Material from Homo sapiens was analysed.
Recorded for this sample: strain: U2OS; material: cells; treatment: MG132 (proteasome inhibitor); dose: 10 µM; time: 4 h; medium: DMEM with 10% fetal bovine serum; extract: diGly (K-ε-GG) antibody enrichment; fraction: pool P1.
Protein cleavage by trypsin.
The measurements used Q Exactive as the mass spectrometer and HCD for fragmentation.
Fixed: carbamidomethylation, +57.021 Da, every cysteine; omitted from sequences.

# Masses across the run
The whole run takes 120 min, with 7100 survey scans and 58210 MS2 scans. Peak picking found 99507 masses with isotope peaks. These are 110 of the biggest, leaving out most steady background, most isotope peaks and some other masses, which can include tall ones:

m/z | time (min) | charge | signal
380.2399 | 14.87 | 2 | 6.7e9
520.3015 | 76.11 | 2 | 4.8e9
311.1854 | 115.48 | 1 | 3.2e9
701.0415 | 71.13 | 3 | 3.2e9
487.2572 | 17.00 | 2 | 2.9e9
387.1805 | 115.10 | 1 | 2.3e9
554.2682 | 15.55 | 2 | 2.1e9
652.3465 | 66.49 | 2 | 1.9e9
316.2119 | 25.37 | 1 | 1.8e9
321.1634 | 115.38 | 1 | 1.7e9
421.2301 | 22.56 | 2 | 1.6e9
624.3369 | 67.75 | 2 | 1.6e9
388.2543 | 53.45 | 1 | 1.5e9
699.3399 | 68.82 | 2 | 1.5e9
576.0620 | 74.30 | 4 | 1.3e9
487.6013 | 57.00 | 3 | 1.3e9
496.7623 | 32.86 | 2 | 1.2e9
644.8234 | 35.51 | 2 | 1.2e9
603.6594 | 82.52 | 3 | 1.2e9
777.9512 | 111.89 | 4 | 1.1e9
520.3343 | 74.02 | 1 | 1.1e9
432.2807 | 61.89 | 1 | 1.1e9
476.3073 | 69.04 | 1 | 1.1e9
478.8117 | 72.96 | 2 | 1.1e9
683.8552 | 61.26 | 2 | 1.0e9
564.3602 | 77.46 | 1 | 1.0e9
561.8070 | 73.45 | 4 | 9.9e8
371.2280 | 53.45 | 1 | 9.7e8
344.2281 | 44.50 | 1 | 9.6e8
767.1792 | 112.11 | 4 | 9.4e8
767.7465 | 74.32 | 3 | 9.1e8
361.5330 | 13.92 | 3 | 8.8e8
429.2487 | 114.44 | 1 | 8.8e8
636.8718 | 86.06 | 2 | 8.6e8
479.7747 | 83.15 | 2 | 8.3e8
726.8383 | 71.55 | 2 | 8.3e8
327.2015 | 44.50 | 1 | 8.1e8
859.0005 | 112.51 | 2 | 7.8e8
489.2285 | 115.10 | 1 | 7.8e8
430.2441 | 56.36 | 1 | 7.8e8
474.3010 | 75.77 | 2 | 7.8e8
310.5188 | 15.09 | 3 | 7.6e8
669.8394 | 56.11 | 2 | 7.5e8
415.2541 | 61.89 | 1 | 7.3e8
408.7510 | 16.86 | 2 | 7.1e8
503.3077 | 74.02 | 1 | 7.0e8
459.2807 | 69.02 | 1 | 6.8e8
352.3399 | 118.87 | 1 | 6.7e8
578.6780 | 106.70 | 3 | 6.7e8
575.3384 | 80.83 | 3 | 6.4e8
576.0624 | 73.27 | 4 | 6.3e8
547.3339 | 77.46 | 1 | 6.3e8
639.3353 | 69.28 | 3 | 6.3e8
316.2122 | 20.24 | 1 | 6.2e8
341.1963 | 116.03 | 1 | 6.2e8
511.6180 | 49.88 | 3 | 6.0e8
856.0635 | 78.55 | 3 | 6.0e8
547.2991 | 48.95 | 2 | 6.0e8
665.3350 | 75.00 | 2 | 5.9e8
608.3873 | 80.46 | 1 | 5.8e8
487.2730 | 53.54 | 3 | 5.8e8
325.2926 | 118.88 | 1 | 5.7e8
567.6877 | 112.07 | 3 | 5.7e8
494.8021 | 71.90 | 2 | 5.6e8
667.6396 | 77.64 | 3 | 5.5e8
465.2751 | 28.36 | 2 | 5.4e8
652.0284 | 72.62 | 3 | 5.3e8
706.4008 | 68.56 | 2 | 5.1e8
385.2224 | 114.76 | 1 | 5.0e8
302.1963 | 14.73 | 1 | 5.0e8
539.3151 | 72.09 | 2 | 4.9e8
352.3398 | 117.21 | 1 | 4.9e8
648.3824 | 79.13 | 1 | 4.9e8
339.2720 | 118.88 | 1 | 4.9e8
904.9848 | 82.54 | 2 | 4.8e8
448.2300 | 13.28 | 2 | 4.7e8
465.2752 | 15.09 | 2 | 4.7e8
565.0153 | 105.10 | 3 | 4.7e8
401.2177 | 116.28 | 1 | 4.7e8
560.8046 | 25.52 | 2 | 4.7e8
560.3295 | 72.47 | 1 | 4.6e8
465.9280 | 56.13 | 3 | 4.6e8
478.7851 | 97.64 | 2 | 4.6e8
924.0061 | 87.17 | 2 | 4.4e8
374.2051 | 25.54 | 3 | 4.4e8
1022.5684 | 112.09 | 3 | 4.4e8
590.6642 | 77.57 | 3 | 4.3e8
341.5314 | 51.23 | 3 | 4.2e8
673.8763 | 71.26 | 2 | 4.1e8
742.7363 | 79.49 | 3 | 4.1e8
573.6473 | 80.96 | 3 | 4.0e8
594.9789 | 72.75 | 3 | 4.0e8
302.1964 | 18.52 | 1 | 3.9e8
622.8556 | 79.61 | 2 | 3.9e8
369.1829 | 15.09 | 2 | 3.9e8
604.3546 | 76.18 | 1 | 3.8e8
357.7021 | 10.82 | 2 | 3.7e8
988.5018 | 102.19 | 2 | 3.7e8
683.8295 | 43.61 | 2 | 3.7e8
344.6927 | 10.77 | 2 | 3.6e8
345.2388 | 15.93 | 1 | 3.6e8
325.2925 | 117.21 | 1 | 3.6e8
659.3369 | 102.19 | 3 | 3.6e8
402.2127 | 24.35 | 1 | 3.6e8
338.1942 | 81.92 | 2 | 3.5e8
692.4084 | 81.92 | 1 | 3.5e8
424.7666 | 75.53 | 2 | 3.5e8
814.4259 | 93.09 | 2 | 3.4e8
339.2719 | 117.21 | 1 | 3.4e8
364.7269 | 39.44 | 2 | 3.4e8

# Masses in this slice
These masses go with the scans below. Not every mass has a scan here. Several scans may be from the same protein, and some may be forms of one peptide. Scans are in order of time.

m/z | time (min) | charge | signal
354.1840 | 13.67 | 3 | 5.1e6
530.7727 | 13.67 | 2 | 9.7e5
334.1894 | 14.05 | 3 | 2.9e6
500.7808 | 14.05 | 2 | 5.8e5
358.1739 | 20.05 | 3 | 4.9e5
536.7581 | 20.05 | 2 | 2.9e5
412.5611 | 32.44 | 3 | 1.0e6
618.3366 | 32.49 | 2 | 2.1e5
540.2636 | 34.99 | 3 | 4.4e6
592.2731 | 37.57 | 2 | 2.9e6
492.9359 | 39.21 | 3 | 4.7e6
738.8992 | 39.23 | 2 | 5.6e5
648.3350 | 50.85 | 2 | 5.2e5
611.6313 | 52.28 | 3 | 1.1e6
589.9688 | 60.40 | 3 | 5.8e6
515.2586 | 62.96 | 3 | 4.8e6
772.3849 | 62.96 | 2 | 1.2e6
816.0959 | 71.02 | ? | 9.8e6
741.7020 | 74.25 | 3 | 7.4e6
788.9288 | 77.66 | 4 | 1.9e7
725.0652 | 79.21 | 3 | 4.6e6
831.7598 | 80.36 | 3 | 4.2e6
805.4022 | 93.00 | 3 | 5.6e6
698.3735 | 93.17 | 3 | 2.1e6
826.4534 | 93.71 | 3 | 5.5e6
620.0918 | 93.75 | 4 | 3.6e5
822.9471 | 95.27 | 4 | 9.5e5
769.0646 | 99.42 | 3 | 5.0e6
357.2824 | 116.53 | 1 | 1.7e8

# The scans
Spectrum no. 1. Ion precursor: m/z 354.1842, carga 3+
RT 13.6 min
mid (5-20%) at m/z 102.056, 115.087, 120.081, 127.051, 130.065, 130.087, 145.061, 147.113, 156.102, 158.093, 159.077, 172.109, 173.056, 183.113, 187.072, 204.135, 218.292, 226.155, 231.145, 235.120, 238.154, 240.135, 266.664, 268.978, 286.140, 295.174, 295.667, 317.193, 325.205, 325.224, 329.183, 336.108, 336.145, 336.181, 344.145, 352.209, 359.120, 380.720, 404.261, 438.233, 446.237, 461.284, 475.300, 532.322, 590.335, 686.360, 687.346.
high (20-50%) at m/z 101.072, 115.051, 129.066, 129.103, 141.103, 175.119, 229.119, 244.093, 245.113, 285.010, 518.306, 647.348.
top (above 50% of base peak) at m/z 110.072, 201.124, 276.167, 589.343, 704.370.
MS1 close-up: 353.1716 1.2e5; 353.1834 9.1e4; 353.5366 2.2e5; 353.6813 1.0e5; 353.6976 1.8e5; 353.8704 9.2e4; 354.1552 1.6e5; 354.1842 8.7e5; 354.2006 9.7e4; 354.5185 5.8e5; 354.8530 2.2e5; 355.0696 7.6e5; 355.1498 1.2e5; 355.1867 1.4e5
Call: AGDIDAK(gg)TR, 99%
Protein: Neurochondrin (NCDN, Q9UBB6)
Ion assignments: 175.12 y(1) | 276.17 y(2) | 518.31 y(3) | 589.34 y(4) | 295.17 y(4)²⁺ | 704.37 y(5) | 129.07 b(2) | 244.09 b(3) | 158.09 y(1)-NH3 | 686.36 y(5)-H2O | 687.35 y(5)-NH3 | 101.07 a(2) | 286.14 internal GDI | 344.15 internal DID

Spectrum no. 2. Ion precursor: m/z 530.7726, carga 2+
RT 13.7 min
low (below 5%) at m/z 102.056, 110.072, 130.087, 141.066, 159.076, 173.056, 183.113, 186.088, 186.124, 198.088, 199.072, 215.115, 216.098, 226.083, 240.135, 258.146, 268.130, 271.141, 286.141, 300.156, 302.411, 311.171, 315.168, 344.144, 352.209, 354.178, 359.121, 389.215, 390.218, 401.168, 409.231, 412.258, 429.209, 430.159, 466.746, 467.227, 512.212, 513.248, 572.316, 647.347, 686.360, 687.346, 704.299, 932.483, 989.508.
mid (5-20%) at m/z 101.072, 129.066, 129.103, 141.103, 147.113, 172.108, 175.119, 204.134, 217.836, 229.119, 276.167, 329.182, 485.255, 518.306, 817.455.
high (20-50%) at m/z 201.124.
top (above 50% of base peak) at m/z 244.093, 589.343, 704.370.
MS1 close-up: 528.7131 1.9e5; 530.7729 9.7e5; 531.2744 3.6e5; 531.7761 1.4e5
The same neutral mass as scan 1, at another charge and at about the same time. Shared peaks include scan 1's b(2), b(3), y(1), y(2), y(3), y(4) and y(5).
Call: AGDIDAK(gg)TR, 99%
Protein: Neurochondrin (NCDN, Q9UBB6)
Ion assignments: 175.12 y(1) | 276.17 y(2) | 518.31 y(3) | 589.34 y(4) | 704.37 y(5) | 817.46 y(6) | 409.23 y(6)²⁺ | 932.48 y(7) | 466.75 y(7)²⁺ | 989.51 y(8) | 129.07 b(2) | 244.09 b(3) | 572.32 y(4)-NH3 | 686.36 y(5)-H2O | 687.35 y(5)-NH3 | 226.08 b(3)-H2O | 101.07 a(2) | 216.10 a(3) | 173.06 internal GD | 201.12 internal DI-CO | 229.12 internal DI | 286.14 internal GDI | 300.16 internal IDA | 344.14 internal DID | 401.17 internal GDID | 429.21 internal DAK(gg)

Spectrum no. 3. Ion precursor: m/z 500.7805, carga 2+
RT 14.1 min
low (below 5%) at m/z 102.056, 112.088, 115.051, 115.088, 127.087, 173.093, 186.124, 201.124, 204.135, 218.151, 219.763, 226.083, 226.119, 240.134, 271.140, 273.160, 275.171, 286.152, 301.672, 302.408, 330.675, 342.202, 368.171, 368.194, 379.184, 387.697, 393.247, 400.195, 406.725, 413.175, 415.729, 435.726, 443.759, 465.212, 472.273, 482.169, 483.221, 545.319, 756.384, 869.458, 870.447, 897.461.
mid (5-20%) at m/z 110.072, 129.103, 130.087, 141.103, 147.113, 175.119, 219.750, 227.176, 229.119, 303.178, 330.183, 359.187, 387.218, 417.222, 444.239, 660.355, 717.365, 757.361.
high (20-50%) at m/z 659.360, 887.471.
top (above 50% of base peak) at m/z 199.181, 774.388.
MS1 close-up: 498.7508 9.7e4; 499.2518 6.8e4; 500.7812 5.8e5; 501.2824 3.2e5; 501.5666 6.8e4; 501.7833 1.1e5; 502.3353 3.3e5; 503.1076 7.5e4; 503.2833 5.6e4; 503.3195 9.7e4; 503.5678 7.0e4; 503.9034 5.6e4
Call: ILDK(gg)NQR, 95%
Protein: Pseudouridylate synthase PUS7L (PUS7L, Q9H0K6)
Ion assignments: 175.12 y(1) | 303.18 y(2) | 417.22 y(3) | 659.36 y(4) | 330.18 y(4)²⁺ | 774.39 y(5) | 387.70 y(5)²⁺ | 887.47 y(6) | 444.24 y(6)²⁺ | 227.18 b(2) | 342.20 b(3) | 286.15 y(2)-NH3 | 400.20 y(3)-NH3 | 757.36 y(5)-NH3 | 379.18 y(5)-NH3²⁺ | 869.46 y(6)-H2O | 870.45 y(6)-NH3 | 435.73 y(6)-NH3²⁺ | 199.18 a(2) | 201.12 internal LD-CO | 229.12 internal LD | 112.09 R-NH3 immonium

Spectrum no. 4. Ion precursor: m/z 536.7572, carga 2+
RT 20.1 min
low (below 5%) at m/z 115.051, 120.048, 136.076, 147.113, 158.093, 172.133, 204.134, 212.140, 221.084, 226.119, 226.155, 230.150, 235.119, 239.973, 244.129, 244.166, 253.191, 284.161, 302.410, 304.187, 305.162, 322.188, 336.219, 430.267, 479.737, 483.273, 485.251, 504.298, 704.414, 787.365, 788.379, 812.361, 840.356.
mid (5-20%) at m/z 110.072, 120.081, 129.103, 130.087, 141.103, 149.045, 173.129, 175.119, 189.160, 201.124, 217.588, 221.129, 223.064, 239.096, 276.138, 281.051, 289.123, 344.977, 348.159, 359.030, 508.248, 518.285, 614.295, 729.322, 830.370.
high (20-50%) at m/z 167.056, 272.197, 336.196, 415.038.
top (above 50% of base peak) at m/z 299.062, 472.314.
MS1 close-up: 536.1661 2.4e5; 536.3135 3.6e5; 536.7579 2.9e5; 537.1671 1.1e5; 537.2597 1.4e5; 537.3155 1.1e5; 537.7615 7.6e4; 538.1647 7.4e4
Call: K(gg)TDEYFR, 90%
Protein: TBC1 domain family member 15 (TBC1D15, Q8TC07) (or a close relative)
Ion assignments: 175.12 y(1) | 322.19 y(2) | 485.25 y(3) | 614.30 y(4) | 729.32 y(5) | 830.37 y(6) | 158.09 y(1)-NH3 | 305.16 y(2)-NH3 | 812.36 y(6)-H2O | 120.08 F immonium | 136.08 Y immonium

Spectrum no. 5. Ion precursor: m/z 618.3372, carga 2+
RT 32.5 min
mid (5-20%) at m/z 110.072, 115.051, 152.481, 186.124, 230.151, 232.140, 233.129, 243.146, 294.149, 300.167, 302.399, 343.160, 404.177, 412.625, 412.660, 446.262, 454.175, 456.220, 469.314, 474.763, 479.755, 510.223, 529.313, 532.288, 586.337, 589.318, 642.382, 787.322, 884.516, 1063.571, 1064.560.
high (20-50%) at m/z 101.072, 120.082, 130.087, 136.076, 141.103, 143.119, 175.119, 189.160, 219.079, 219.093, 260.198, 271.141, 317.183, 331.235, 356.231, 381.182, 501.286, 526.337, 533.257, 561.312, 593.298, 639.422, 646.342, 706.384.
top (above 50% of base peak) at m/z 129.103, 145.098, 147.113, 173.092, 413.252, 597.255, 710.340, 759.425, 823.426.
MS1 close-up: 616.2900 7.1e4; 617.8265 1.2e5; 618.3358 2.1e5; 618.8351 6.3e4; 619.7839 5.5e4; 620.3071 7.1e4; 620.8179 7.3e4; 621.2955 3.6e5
Call: LGK(gg)LLSESM(ox)K, 99%
Protein: WD repeat-containing protein 35 (WDR35, Q9P2L0)
Ion assignments: 147.11 y(1) | 294.15 y(2) | 381.18 y(3) | 510.22 y(4) | 597.26 y(5) | 710.34 y(6) | 823.43 y(7) | 413.25 b(3) | 526.34 b(4) | 639.42 b(5) | 129.10 y(1)-H2O | 130.09 y(1)-NH3 | 230.15 y(2)-CH4SO | 317.18 y(3)-CH4SO | 533.26 y(5)-CH4SO | 646.34 y(6)-CH4SO | 759.43 y(7)-CH4SO | 143.12 a(2) | 586.34 parent-CH4SO²⁺ | 469.31 internal K(gg)LL

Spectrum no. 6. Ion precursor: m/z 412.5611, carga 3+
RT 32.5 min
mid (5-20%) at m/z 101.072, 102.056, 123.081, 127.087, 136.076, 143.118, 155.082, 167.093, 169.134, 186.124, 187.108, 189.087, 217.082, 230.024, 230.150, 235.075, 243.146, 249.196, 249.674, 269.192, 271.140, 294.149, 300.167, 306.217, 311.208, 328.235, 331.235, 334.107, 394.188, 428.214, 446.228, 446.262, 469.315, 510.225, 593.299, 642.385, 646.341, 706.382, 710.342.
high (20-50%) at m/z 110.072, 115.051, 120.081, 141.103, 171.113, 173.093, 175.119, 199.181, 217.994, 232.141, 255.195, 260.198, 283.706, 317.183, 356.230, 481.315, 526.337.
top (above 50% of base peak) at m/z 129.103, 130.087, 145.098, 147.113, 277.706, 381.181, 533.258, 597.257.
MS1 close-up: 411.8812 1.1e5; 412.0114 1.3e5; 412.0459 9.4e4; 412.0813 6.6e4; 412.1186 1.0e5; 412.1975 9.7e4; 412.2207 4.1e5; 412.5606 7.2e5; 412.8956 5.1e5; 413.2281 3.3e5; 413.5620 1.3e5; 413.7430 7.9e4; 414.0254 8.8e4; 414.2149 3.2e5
The same neutral mass as scan 5, in a different charge state and at about the same time. Recurring here: scan 5's b(4), y(1), y(2), y(3), y(4), y(5) and y(6).
Call: LGK(gg)LLSESM(ox)K, 99%
Protein: WD repeat-containing protein 35 (WDR35, Q9P2L0)
Ion assignments: 147.11 y(1) | 294.15 y(2) | 381.18 y(3) | 510.23 y(4) | 597.26 y(5) | 710.34 y(6) | 171.11 b(2) | 526.34 b(4) | 129.10 y(1)-H2O | 130.09 y(1)-NH3 | 230.15 y(2)-CH4SO | 317.18 y(3)-CH4SO | 446.23 y(4)-CH4SO | 533.26 y(5)-CH4SO | 646.34 y(6)-CH4SO | 311.21 b(5)-H2O²⁺ | 143.12 a(2) | 469.32 internal K(gg)LL | 102.06 E immonium

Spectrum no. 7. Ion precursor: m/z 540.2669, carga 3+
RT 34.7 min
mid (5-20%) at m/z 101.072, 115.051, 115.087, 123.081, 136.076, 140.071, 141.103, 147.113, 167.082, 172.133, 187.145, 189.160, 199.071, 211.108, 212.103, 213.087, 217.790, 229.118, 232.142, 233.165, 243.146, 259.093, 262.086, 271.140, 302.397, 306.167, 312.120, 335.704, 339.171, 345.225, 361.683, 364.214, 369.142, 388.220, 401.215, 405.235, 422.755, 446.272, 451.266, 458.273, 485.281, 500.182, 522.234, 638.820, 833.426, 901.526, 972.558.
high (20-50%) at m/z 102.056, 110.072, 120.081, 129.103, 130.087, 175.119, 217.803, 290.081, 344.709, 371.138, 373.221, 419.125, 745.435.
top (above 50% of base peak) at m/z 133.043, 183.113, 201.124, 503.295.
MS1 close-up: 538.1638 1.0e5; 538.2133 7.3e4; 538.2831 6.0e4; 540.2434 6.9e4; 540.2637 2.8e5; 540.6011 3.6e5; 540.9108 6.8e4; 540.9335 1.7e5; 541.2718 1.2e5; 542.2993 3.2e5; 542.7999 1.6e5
Call: EVCEEAGVK(gg)GTLGR, 99%
Protein: Diphosphoinositol polyphosphate phosphohydrolase 1 (NUDT3, O95989)
Ion assignments: 175.12 y(1) | 232.14 y(2) | 345.23 y(3) | 446.27 y(4) | 503.30 y(5) | 745.44 y(6) | 373.22 y(6)²⁺ | 422.76 y(7)²⁺ | 901.53 y(8) | 451.27 y(8)²⁺ | 972.56 y(9) | 229.12 b(2) | 485.28 y(5)-H2O | 243.15 y(5)-H2O²⁺ | 364.21 y(6)-H2O²⁺ | 211.11 b(2)-H2O | 371.14 b(3)-H2O | 500.18 b(4)-H2O | 102.06 a(1) | 201.12 a(2) | 401.22 internal K(gg)GT | 419.13 internal CEE | 133.04 C(cam) immonium

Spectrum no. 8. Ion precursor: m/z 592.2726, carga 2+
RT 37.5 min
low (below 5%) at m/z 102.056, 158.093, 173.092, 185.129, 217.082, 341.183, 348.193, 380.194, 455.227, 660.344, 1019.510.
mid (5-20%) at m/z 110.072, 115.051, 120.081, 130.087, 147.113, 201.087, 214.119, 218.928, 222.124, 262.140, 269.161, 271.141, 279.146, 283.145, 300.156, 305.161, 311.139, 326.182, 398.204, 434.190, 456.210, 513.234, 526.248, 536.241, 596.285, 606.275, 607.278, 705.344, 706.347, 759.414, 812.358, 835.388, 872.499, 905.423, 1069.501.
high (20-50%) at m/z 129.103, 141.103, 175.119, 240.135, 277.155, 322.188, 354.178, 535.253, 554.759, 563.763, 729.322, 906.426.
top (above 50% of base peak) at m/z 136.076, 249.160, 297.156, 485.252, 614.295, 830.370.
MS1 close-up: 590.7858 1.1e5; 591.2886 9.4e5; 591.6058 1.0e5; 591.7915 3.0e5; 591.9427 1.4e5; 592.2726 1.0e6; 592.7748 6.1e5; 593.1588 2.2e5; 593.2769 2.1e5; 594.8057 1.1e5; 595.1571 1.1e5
Against scan 4, this peptide measures about 111.03 Da heavier. The peaks in common include scan 4's y(1), y(2), y(3), y(4), y(5) and y(6).
Call: (pyro)-QK(gg)TDEYFR, 99%
Protein: TBC1 domain family member 15 (TBC1D15, Q8TC07)
Ion assignments: 175.12 y(1) | 322.19 y(2) | 485.25 y(3) | 614.30 y(4) | 729.32 y(5) | 830.37 y(6) | 354.18 b(2) | 455.23 b(3) | 158.09 y(1)-NH3 | 305.16 y(2)-NH3 | 596.29 y(4)-H2O | 812.36 y(6)-H2O | 326.18 a(2) | 217.08 internal TD | 283.15 internal YF-CO | 311.14 internal YF | 102.06 E immonium | 120.08 F immonium | 136.08 Y immonium
Probably mixed in: YLAEVATGDDK, 2+, precursor 591.29. Ions: 147.11 y(1) | 262.14 y(2) | 277.16 b(2) | 348.19 b(3) | 434.19 y(4) | 606.28 y(6) | 705.34 y(7) | 905.42 y(9)

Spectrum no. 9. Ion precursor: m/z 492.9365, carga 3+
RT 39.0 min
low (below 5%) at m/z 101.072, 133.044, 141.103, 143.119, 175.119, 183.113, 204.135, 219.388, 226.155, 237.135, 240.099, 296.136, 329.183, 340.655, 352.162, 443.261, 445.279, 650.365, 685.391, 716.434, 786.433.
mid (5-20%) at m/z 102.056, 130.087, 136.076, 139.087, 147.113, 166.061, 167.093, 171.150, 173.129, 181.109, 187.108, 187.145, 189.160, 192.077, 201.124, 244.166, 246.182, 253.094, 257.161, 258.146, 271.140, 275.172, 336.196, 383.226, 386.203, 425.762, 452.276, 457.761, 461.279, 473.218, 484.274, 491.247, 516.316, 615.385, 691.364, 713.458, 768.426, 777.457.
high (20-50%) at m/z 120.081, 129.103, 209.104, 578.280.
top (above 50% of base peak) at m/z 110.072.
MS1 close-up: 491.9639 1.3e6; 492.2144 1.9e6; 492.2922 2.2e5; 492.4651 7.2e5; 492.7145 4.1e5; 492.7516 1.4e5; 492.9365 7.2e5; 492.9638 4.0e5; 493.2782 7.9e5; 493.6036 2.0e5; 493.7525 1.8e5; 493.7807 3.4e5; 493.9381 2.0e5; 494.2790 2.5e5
Call: LK(gg)SLETLSSEQK, 98%
Protein: WD repeat-containing protein 35 (WDR35, Q9P2L0)
Ion assignments: 147.11 y(1) | 275.17 y(2) | 491.25 y(4) | 578.28 y(5) | 691.36 y(6) | 443.26 b(3) | 685.39 b(5) | 786.43 b(6) | 129.10 y(1)-H2O | 130.09 y(1)-NH3 | 257.16 y(2)-H2O | 258.15 y(2)-NH3 | 386.20 y(3)-H2O | 768.43 b(6)-H2O | 101.07 Q immonium | 102.06 E immonium

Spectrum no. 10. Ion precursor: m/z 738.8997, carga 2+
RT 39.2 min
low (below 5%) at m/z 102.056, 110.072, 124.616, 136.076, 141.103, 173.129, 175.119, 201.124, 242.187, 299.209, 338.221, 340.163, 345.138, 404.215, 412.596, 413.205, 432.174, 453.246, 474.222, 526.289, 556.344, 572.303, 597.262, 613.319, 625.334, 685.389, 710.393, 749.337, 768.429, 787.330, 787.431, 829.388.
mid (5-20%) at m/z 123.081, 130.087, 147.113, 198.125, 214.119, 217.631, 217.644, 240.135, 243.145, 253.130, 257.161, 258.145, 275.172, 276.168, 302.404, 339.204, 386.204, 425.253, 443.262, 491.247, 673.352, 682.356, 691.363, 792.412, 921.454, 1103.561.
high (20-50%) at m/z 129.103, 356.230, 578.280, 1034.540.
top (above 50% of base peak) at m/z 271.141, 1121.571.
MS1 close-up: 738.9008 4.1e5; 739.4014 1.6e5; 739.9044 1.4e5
Same neutral mass as scan 9, at another charge and at about the same time. The peaks in common include that scan's b(3), b(5), y(1), y(2), y(4), y(5) and y(6).
Call: LK(gg)SLETLSSEQK, 99%
Protein: WD repeat-containing protein 35 (WDR35, Q9P2L0)
Ion assignments: 147.11 y(1) | 275.17 y(2) | 404.22 y(3) | 491.25 y(4) | 578.28 y(5) | 691.36 y(6) | 792.41 y(7) | 921.45 y(8) | 1034.54 y(9) | 1121.57 y(10) | 682.36 y(11)²⁺ | 356.23 b(2) | 443.26 b(3) | 556.34 b(4) | 685.39 b(5) | 129.10 y(1)-H2O | 130.09 y(1)-NH3 | 257.16 y(2)-H2O | 258.15 y(2)-NH3 | 386.20 y(3)-H2O | 474.22 y(4)-NH3 | 673.35 y(6)-H2O | 1103.56 y(10)-H2O | 338.22 b(2)-H2O | 339.20 b(2)-NH3 | 425.25 b(3)-H2O | 768.43 b(6)-H2O | 173.13 internal SL-CO | 201.12 internal SL | 345.14 internal SEQ | 432.17 internal SSEQ | 572.30 internal K(gg)SLE | 102.06 E immonium

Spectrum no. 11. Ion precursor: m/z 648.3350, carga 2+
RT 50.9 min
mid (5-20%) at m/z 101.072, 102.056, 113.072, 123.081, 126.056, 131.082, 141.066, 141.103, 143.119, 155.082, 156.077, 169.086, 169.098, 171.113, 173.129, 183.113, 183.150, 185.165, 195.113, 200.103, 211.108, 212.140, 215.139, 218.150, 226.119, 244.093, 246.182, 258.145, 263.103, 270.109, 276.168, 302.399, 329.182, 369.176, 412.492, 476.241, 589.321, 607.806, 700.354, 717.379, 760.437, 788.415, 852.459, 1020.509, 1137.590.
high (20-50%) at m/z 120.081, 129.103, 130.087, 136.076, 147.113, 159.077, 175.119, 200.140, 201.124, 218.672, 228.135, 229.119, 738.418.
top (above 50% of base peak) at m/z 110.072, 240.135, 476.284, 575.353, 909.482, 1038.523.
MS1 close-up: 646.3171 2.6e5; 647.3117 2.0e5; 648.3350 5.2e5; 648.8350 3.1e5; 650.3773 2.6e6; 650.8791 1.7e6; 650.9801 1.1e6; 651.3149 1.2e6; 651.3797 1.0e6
Call: GTVEGNYVSLTR, 99%
Protein: Retinoblastoma-like protein 2 (RBL2, Q08999)
Ion assignments: 175.12 y(1) | 276.17 y(2) | 476.28 y(4) | 575.35 y(5) | 738.42 y(6) | 852.46 y(7) | 909.48 y(8) | 1038.52 y(9) | 1137.59 y(10) | 159.08 b(2) | 258.15 b(3) | 1020.51 b(10) | 141.07 b(2)-H2O | 240.14 b(3)-H2O | 369.18 b(4)-H2O | 131.08 a(2) | 173.13 internal TV-CO | 183.11 internal TV-H2O | 201.12 internal TV | 211.11 internal VE-H2O | 215.14 internal LT | 229.12 internal VE | 102.06 E immonium | 136.08 Y immonium

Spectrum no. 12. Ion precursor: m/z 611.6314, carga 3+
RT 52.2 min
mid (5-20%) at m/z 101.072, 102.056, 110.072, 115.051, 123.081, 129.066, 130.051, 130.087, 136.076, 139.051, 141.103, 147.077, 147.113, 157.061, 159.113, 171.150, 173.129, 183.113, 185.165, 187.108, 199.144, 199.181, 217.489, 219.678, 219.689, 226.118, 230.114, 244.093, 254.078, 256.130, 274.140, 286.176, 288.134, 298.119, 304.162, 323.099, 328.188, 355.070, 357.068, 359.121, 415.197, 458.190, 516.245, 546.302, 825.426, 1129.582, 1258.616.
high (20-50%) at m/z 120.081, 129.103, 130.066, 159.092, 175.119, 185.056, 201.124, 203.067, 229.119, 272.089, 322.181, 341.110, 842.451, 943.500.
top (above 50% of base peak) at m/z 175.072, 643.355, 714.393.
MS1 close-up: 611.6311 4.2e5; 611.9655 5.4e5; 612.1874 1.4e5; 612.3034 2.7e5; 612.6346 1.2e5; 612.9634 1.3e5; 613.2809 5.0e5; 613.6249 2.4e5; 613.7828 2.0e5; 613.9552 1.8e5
Call: DSSSVVEWTQAPK(gg)ER, 99%
Protein: TBC1 domain family member 15 (TBC1D15, Q8TC07)
Ion assignments: 175.12 y(1) | 304.16 y(2) | 546.30 y(3) | 643.36 y(4) | 322.18 y(4)²⁺ | 714.39 y(5) | 842.45 y(6) | 943.50 y(7) | 1129.58 y(8) | 1258.62 y(9) | 203.07 b(2) | 825.43 y(6)-NH3 | 185.06 b(2)-H2O | 272.09 b(3)-H2O | 359.12 b(4)-H2O | 458.19 b(5)-H2O | 175.07 a(2) | 159.11 internal SV-CO | 171.15 internal VV-CO | 187.11 internal SV | 199.14 internal VV | 201.12 internal VE-CO | 229.12 internal VE | 230.11 internal TQ | 256.13 internal SSV-H2O | 274.14 internal SSV | 286.18 internal SVV | 288.13 internal WT | 328.19 internal VVE | 415.20 internal VEW | 516.25 internal VEWT | 101.07 Q immonium | 102.06 E immonium | 159.09 W immonium

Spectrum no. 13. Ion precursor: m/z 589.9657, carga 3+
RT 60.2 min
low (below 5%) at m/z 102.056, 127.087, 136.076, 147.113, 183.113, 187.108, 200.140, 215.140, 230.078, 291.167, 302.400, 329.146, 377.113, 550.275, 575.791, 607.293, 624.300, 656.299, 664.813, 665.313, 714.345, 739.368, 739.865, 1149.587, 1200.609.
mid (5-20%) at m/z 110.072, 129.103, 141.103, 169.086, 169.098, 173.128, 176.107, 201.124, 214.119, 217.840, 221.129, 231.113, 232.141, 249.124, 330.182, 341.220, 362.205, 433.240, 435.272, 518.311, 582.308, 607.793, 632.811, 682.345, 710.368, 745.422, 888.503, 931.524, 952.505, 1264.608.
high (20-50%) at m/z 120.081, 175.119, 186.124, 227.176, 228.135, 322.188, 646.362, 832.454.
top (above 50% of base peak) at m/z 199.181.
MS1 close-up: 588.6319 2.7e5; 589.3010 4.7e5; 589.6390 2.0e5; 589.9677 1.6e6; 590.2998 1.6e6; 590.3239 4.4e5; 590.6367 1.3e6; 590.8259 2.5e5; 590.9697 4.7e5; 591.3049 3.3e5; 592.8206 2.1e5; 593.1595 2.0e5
Call: ILNVDNM(ox)K(gg)QM(ox)IFR, 99%
Protein: TBC1 domain family member 15 (TBC1D15, Q8TC07)
Ion assignments: 175.12 y(1) | 322.19 y(2) | 435.27 y(3) | 582.31 y(4) | 710.37 y(5) | 952.51 y(6) | 550.28 y(7)²⁺ | 607.29 y(8)²⁺ | 664.81 y(9)²⁺ | 714.35 y(10)²⁺ | 227.18 b(2) | 341.22 b(3) | 518.31 y(4)-CH4SO | 888.50 y(6)-CH4SO | 1149.59 y(8)-CH4SO | 1264.61 y(9)-CH4SO | 632.81 y(9)-CH4SO²⁺ | 656.30 y(9)-NH3²⁺ | 682.35 y(10)-CH4SO²⁺ | 199.18 a(2) | 186.12 internal NV-CO | 200.14 internal LN-CO | 214.12 internal NV | 228.14 internal LN | 230.08 internal DN | 329.15 internal NVD | 377.11 internal DNM(ox) | 120.08 F immonium | 665.31 y(9)²⁺ iso1
Probably mixed in: FTVSVNVAAGSK, 2+, precursor 590.32. Ions: 147.11 y(1) | 249.12 b(2) | 291.17 y(3) | 362.21 y(4) | 433.24 y(5) | 745.42 y(8) | 832.45 y(9) | 931.52 y(10)

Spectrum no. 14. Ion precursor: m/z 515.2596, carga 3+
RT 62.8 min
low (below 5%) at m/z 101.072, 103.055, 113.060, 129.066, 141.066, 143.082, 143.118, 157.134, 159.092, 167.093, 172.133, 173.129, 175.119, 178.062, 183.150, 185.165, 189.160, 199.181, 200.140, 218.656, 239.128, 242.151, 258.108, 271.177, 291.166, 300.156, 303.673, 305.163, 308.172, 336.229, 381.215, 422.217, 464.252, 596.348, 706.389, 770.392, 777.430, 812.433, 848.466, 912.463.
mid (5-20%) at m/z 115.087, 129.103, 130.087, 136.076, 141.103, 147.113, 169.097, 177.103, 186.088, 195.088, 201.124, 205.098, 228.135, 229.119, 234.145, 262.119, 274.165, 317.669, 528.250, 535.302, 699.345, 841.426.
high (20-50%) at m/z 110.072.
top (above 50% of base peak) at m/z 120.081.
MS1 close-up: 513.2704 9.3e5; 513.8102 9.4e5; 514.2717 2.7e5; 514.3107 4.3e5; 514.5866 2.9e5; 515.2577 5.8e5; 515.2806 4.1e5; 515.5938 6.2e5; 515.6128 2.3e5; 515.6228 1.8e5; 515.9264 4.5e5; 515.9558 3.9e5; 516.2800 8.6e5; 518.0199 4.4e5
Call: FGGALDAAAK(gg)M(ox)FSK, 99%
Protein: ATP-citrate synthase (ACLY, P53396)
Ion assignments: 147.11 y(1) | 234.15 y(2) | 381.22 y(3) | 528.25 y(4) | 770.39 y(5) | 841.43 y(6) | 912.46 y(7) | 205.10 b(2) | 262.12 b(3) | 129.10 y(1)-H2O | 130.09 y(1)-NH3 | 464.25 y(4)-CH4SO | 706.39 y(5)-CH4SO | 777.43 y(6)-CH4SO | 848.47 y(7)-CH4SO | 177.10 a(2) | 101.07 internal GA-CO | 115.09 internal AA-CO | 129.07 internal GA | 143.08 internal AA | 186.09 internal GGA | 201.12 internal LD-CO | 229.12 internal LD | 242.15 internal GAL | 258.11 internal DAA | 300.16 internal ALD | 120.08 F immonium

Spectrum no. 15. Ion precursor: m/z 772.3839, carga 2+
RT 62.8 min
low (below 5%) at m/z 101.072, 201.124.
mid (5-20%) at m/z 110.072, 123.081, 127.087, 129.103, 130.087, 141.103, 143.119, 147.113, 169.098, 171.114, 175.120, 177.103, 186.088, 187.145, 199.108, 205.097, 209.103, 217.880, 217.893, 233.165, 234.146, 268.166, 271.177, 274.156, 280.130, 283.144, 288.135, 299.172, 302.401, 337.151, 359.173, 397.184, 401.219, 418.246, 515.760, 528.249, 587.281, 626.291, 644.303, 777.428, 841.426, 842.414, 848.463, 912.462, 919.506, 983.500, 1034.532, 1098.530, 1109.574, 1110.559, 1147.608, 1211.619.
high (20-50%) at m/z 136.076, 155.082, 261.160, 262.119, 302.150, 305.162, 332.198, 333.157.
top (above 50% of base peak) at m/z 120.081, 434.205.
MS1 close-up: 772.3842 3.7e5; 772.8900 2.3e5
Same neutral mass as scan 14, in a different charge state and at about the same time. The peaks in common include scan 14's b(2), b(3), y(1), y(2), y(4), y(6) and y(7).
Call: FGGALDAAAK(gg)M(ox)FSK, 99%
Protein: ATP-citrate synthase (ACLY, P53396)
Ion assignments: 147.11 y(1) | 234.15 y(2) | 528.25 y(4) | 841.43 y(6) | 912.46 y(7) | 983.50 y(8) | 1098.53 y(9) | 1211.62 y(10) | 205.10 b(2) | 262.12 b(3) | 333.16 b(4) | 129.10 y(1)-H2O | 130.09 y(1)-NH3 | 777.43 y(6)-CH4SO | 848.46 y(7)-CH4SO | 919.51 y(8)-CH4SO | 1034.53 y(9)-CH4SO | 1147.61 y(10)-CH4SO | 177.10 a(2) | 305.16 a(4) | 186.09 internal GGA | 299.17 internal GGAL | 120.08 F immonium

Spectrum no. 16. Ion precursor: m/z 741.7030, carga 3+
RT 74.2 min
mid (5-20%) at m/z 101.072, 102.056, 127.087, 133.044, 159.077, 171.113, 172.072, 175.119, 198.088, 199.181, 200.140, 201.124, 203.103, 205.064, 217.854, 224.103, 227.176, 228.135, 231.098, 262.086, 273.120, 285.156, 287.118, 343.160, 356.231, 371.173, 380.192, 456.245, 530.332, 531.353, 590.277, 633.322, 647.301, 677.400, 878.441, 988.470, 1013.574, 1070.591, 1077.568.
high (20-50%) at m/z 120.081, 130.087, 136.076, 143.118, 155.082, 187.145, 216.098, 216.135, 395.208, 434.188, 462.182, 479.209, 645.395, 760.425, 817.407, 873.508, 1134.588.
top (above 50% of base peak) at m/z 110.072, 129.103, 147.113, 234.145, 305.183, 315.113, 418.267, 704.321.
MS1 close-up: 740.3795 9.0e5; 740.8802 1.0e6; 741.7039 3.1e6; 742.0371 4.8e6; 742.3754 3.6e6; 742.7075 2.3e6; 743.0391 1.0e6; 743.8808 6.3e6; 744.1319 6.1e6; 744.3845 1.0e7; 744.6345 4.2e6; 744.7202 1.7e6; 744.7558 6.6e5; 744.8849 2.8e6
Call: PGCFK(gg)IGNTGGM(ox)LDNILASK, 99%
Protein: ATP-citrate synthase (ACLY, P53396)
Ion assignments: 147.11 y(1) | 234.15 y(2) | 305.18 y(3) | 418.27 y(4) | 531.35 y(5) | 645.40 y(6) | 760.43 y(7) | 873.51 y(8) | 1077.57 y(10) | 1134.59 y(11) | 155.08 b(2) | 315.11 b(3) | 462.18 b(4) | 704.32 b(5) | 817.41 b(6) | 988.47 b(8) | 129.10 y(1)-H2O | 130.09 y(1)-NH3 | 216.14 y(2)-H2O | 201.12 y(4)-NH3²⁺ | 1070.59 y(11)-CH4SO | 127.09 a(2) | 287.12 a(3) | 434.19 a(4) | 143.12 internal IG-CO | 159.08 internal TG | 171.11 internal IG | 172.07 internal GN | 198.09 internal NT-H2O | 199.18 internal IL-CO | 200.14 internal NI-CO | 205.06 internal GM(ox) | 216.10 internal NT | 227.18 internal IL | 228.14 internal NI | 262.09 internal GGM(ox) | 273.12 internal GNT | 285.16 internal IGN | 343.16 internal LDN | 356.23 internal K(gg)I | 456.25 internal LDNI | 120.08 F immonium | 133.04 C(cam) immonium

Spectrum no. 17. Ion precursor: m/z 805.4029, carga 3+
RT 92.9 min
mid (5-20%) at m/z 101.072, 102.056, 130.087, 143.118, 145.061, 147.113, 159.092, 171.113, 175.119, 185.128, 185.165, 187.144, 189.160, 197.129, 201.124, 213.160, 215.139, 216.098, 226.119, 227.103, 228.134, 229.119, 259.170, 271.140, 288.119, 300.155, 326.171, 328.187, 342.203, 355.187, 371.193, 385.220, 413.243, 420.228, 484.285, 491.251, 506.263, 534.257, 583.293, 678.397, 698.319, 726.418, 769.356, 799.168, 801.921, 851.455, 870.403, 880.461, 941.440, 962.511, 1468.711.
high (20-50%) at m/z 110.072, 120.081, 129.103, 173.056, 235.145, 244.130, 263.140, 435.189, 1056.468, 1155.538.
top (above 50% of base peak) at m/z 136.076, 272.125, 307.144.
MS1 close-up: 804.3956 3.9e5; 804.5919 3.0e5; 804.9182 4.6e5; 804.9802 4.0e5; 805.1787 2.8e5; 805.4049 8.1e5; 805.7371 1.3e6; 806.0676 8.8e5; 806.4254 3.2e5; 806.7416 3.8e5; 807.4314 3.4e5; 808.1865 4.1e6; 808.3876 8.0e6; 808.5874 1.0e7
Call: DGVYVLDLAAK(gg)VDATADYICK, 99%
Protein: ATP-citrate synthase (ACLY, P53396)
Ion assignments: 147.11 y(1) | 307.14 y(2) | 420.23 y(3) | 583.29 y(4) | 698.32 y(5) | 769.36 y(6) | 870.40 y(7) | 941.44 y(8) | 1056.47 y(9) | 1155.54 y(10) | 1468.71 y(12) | 173.06 b(2) | 272.13 b(3) | 435.19 b(4) | 534.26 b(5) | 129.10 y(1)-H2O | 130.09 y(1)-NH3 | 145.06 a(2) | 244.13 a(3) | 506.26 a(5) | 185.13 internal LA | 185.17 internal VL-CO | 201.12 internal LD-CO | 213.16 internal VL | 229.12 internal LD | 235.15 internal VY-CO | 263.14 internal VY | 288.12 internal DAT | 300.16 internal DLA | 328.19 internal VLD | 342.20 internal LDL | 371.19 internal DLAA | 385.22 internal AAK(gg) | 413.24 internal LDLA | 484.29 internal AAK(gg)V | 491.25 internal YVLD | 136.08 Y immonium

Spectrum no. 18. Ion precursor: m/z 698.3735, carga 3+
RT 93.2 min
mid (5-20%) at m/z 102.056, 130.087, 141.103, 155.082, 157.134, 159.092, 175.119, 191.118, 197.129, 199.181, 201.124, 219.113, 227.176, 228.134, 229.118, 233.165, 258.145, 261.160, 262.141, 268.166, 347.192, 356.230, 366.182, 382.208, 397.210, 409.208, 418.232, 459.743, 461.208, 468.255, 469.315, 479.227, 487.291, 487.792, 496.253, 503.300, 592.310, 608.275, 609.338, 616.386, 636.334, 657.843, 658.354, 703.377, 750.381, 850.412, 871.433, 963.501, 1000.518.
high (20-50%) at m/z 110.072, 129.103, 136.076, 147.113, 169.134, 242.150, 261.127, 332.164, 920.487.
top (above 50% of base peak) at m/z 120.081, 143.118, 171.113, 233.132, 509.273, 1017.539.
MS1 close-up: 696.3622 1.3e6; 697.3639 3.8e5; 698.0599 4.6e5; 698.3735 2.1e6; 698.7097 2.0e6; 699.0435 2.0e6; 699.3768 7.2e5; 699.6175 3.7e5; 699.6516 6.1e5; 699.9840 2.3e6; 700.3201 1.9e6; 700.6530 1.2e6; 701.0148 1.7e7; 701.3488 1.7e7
Call: M(ox)IAEFK(gg)LIPGLNNLFDK, 99%
Protein: Short transient receptor potential channel 4-associated protein (TRPC4AP, Q8TEL6)
Ion assignments: 147.11 y(1) | 262.14 y(2) | 409.21 y(3) | 636.33 y(5) | 750.38 y(6) | 920.49 y(8) | 1017.54 y(9) | 509.27 y(9)²⁺ | 261.13 b(2) | 332.16 b(3) | 461.21 b(4) | 608.28 b(5) | 850.41 b(6) | 963.50 b(7) | 129.10 y(1)-H2O | 130.09 y(1)-NH3 | 1000.52 y(9)-NH3 | 197.13 b(2)-CH4SO | 268.17 b(3)-CH4SO | 397.21 b(4)-CH4SO | 233.13 a(2) | 143.12 internal GL-CO | 155.08 internal PG | 171.11 internal GL | 199.18 internal LI-CO | 227.18 internal LI | 228.13 internal LN | 233.17 internal LF-CO | 261.16 internal LF | 356.23 internal K(gg)L | 382.21 internal PGLN | 469.32 internal K(gg)LI | 496.25 internal PGLNN | 503.30 internal FK(gg)L | 609.34 internal PGLNNL | 616.39 internal FK(gg)LI | 102.06 E immonium | 120.08 F immonium

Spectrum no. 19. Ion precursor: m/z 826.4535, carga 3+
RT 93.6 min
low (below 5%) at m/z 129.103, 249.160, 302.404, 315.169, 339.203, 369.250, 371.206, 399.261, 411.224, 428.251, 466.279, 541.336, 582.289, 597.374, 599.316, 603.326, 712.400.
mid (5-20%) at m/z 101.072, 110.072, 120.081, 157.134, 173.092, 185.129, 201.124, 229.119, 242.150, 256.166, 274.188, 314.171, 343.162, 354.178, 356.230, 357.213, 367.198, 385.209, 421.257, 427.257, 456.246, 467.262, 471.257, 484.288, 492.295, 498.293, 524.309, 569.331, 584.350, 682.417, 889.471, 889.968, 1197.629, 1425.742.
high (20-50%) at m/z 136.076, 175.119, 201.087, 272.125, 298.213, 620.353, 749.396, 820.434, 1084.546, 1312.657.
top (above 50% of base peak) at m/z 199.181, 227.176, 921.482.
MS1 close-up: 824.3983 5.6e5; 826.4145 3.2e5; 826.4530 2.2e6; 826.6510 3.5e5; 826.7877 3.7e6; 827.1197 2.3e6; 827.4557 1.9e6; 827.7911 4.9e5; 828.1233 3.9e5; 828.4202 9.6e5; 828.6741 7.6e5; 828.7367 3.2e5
Call: LLAEAALQK(gg)LDLYTAEQAFVR, 99%
Protein: WD repeat-containing protein 35 (WDR35, Q9P2L0)
Ion assignments: 175.12 y(1) | 274.19 y(2) | 421.26 y(3) | 492.30 y(4) | 620.35 y(5) | 749.40 y(6) | 820.43 y(7) | 921.48 y(8) | 1084.55 y(9) | 1197.63 y(10) | 599.32 y(10)²⁺ | 1312.66 y(11) | 1425.74 y(12) | 227.18 b(2) | 298.21 b(3) | 427.26 b(4) | 498.29 b(5) | 569.33 b(6) | 682.42 b(7) | 603.33 y(5)-NH3 | 889.47 y(14)-H2O²⁺ | 889.97 y(14)-NH3²⁺ | 199.18 a(2) | 399.26 a(4) | 541.34 a(6) | 157.13 internal LA-CO | 173.09 internal TA | 185.13 internal LA | 201.09 internal AE | 201.12 internal LD-CO | 229.12 internal LD | 242.15 internal LQ | 256.17 internal AAL | 272.13 internal AEA | 314.17 internal LAE | 343.16 internal AEAA | 356.23 internal K(gg)L | 371.21 internal QK(gg) | 385.21 internal LAEA | 471.26 internal K(gg)LD | 484.29 internal LQK(gg) | 597.37 internal LQK(gg)L | 101.07 Q immonium | 120.08 F immonium | 136.08 Y immonium

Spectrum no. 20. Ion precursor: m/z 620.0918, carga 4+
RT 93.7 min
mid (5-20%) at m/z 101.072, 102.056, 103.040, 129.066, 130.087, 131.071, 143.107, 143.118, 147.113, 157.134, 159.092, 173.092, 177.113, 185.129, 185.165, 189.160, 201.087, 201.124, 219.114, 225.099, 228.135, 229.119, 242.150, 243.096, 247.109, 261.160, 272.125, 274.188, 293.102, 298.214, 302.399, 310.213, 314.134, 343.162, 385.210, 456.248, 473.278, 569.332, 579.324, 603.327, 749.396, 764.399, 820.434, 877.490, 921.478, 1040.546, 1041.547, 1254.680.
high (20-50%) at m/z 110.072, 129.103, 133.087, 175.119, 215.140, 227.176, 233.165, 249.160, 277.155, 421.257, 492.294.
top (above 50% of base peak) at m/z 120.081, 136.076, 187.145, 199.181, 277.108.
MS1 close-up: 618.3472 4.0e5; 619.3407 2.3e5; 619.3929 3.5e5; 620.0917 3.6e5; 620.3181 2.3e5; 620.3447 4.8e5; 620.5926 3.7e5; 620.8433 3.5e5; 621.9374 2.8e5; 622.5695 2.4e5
The same neutral mass as scan 19, at another charge and at about the same time. Recurring here: that scan's b(6), y(1), y(2), y(3), y(4), y(6), y(7) and y(8).
Call: LLAEAALQK(gg)LDLYTAEQAFVR, 99%
Protein: WD repeat-containing protein 35 (WDR35, Q9P2L0)
Ion assignments: 175.12 y(1) | 274.19 y(2) | 421.26 y(3) | 492.29 y(4) | 749.40 y(6) | 820.43 y(7) | 921.48 y(8) | 227.18 b(2) | 298.21 b(3) | 569.33 b(6) | 603.33 y(5)-NH3 | 199.18 a(2) | 272.13 internal AEA | 343.16 internal AEAA | 385.21 internal LAEA | 101.07 Q immonium | 102.06 E immonium | 120.08 F immonium | 136.08 Y immonium

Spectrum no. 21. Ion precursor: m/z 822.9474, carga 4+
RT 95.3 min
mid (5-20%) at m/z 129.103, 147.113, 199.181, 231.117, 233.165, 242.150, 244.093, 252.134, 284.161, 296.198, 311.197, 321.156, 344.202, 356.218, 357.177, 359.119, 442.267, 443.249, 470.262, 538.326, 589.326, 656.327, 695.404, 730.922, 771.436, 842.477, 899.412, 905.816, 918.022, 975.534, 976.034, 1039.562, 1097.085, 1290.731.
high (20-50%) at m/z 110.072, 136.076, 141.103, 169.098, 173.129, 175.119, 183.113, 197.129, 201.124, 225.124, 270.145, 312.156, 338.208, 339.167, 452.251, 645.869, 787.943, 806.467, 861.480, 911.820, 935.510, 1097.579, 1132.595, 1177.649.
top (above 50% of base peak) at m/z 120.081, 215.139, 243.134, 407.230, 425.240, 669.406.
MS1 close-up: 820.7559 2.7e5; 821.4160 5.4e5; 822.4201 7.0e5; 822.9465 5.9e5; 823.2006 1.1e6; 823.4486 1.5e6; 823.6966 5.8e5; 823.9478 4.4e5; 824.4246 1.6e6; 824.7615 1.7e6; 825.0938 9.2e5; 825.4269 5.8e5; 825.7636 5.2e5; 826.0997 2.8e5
Call: ELLSLPATSLADQDIFNAVIK(gg)EHPGLVQR, 99%
Protein: Xylosyl- and glucuronyltransferase LARGE2 (LARGE2, Q8N3Y3)
Ion assignments: 175.12 y(1) | 669.41 y(6) | 806.47 y(7) | 935.51 y(8) | 1177.65 y(9) | 589.33 y(9)²⁺ | 1290.73 y(10) | 645.87 y(10)²⁺ | 695.40 y(11)²⁺ | 730.92 y(12)²⁺ | 787.94 y(13)²⁺ | 861.48 y(14)²⁺ | 918.02 y(15)²⁺ | 975.53 y(16)²⁺ | 1039.56 y(17)²⁺ | 1097.09 y(18)²⁺ | 1132.60 y(19)²⁺ | 911.82 y(24)³⁺ | 243.13 b(2) | 356.22 b(3) | 443.25 b(4) | 225.12 b(2)-H2O | 338.21 b(3)-H2O | 425.24 b(4)-H2O | 538.33 b(5)-H2O | 215.14 a(2) | 141.10 internal PA-CO | 169.10 internal PA | 173.13 internal LS-CO | 183.11 internal LS-H2O | 201.12 internal LS | 244.09 internal DQ | 252.13 internal PAT-H2O | 270.15 internal PAT | 357.18 internal QDI | 359.12 internal DQD | 470.26 internal PATSL | 110.07 H immonium | 120.08 F immonium | 976.03 y(16)²⁺ iso1 | 1097.58 y(18)²⁺ iso1

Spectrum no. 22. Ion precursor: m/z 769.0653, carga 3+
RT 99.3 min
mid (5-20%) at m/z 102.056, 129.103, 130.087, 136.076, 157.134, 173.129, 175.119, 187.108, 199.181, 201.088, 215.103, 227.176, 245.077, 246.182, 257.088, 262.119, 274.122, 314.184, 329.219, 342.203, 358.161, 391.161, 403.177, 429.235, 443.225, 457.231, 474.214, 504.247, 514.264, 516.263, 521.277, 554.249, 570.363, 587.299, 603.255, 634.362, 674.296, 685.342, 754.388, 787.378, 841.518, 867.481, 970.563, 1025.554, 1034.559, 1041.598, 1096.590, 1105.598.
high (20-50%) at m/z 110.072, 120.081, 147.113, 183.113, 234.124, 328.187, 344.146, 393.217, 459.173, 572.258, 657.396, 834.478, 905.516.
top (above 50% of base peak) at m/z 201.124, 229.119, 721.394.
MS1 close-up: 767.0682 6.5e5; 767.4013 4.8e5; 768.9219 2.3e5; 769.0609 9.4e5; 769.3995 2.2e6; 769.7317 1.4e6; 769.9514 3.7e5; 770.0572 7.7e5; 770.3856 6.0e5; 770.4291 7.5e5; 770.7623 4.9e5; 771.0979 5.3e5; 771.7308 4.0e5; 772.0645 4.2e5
Call: IDVEDILCK(gg)AEAISLQM(ox)VK, 99%
Protein: TBC1 domain family member 15 (TBC1D15, Q8TC07)
Ion assignments: 147.11 y(1) | 246.18 y(2) | 393.22 y(3) | 521.28 y(4) | 634.36 y(5) | 721.39 y(6) | 834.48 y(7) | 905.52 y(8) | 1034.56 y(9) | 1105.60 y(10) | 754.39 y(12)²⁺ | 229.12 b(2) | 328.19 b(3) | 457.23 b(4) | 572.26 b(5) | 685.34 b(6) | 129.10 y(1)-H2O | 130.09 y(1)-NH3 | 329.22 y(3)-CH4SO | 504.25 y(4)-NH3 | 570.36 y(5)-CH4SO | 657.40 y(6)-CH4SO | 841.52 y(8)-CH4SO | 970.56 y(9)-CH4SO | 1041.60 y(10)-CH4SO | 554.25 b(5)-H2O | 201.12 a(2) | 429.24 a(4) | 187.11 internal DV-CO | 199.18 internal IL-CO | 201.09 internal AE | 215.10 internal DV | 227.18 internal IL | 245.08 internal ED | 274.12 internal LC | 314.18 internal K(gg)A | 342.20 internal DIL | 344.15 internal DVE | 358.16 internal EDI | 403.18 internal CK(gg) | 443.23 internal K(gg)AE | 459.17 internal DVED | 474.21 internal CK(gg)A | 514.26 internal K(gg)AEA | 516.26 internal LCK(gg) | 587.30 internal LCK(gg)A | 603.26 internal CK(gg)AE | 102.06 E immonium

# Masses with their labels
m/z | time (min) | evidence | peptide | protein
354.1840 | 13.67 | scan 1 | AGDIDAK(gg)TR | NCDN
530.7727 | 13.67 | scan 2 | AGDIDAK(gg)TR | NCDN
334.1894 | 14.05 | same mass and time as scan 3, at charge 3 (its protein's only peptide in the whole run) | ILDK(gg)NQR | PUS7L (rests on one peptide)
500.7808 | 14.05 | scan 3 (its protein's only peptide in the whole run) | ILDK(gg)NQR | PUS7L (rests on one peptide)
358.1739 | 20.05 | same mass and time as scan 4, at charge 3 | K(gg)TDEYFR | TBC1D15 (or a close relative)
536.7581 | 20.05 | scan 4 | K(gg)TDEYFR | TBC1D15 (or a close relative)
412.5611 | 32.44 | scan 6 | LGK(gg)LLSESM(ox)K | WDR35
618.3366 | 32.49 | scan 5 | LGK(gg)LLSESM(ox)K | WDR35
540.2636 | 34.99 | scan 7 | EVCEEAGVK(gg)GTLGR | NUDT3
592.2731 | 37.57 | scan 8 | (pyro)-QK(gg)TDEYFR | TBC1D15
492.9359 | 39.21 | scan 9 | LK(gg)SLETLSSEQK | WDR35
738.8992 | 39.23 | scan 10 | LK(gg)SLETLSSEQK | WDR35
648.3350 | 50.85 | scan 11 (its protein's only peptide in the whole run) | GTVEGNYVSLTR | RBL2 (rests on one peptide)
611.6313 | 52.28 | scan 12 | DSSSVVEWTQAPK(gg)ER | TBC1D15
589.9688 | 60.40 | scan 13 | ILNVDNM(ox)K(gg)QM(ox)IFR | TBC1D15
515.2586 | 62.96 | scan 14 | FGGALDAAAK(gg)M(ox)FSK | ACLY
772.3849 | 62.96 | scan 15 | FGGALDAAAK(gg)M(ox)FSK | ACLY
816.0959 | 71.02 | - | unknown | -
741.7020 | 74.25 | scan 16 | PGCFK(gg)IGNTGGM(ox)LDNILASK | ACLY
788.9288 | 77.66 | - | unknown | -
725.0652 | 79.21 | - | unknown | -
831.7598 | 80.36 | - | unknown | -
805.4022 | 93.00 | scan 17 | DGVYVLDLAAK(gg)VDATADYICK | ACLY
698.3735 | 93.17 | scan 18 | M(ox)IAEFK(gg)LIPGLNNLFDK | TRPC4AP
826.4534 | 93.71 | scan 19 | LLAEAALQK(gg)LDLYTAEQAFVR | WDR35
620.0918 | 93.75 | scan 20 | LLAEAALQK(gg)LDLYTAEQAFVR | WDR35
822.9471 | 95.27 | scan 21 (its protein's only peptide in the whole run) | ELLSLPATSLADQDIFNAVIK(gg)EHPGLVQR | LARGE2 (rests on one peptide)
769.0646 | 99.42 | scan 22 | IDVEDILCK(gg)AEAISLQM(ox)VK | TBC1D15
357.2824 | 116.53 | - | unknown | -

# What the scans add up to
- Scans 4, 8, 12, 13 and 22: 5 peptides of TBC1 domain family member 15 (TBC1D15, Q8TC07). These scans cover residues 69-83, 332-344, 378-385 and 598-616 of its 691 residues. 1 of the peptides could also come from a close relative.
- Scans 5, 6, 9, 10, 19 and 20: 3 peptides of WD repeat-containing protein 35 (WDR35, Q9P2L0). These scans cover residues 701-721, 734-743 and 1091-1102 of its 1181 residues.
- Scans 14, 15, 16 and 17: 3 peptides of ATP-citrate synthase (ACLY, P53396). These scans cover residues 210-230, 631-650 and 935-948 of its 1101 residues.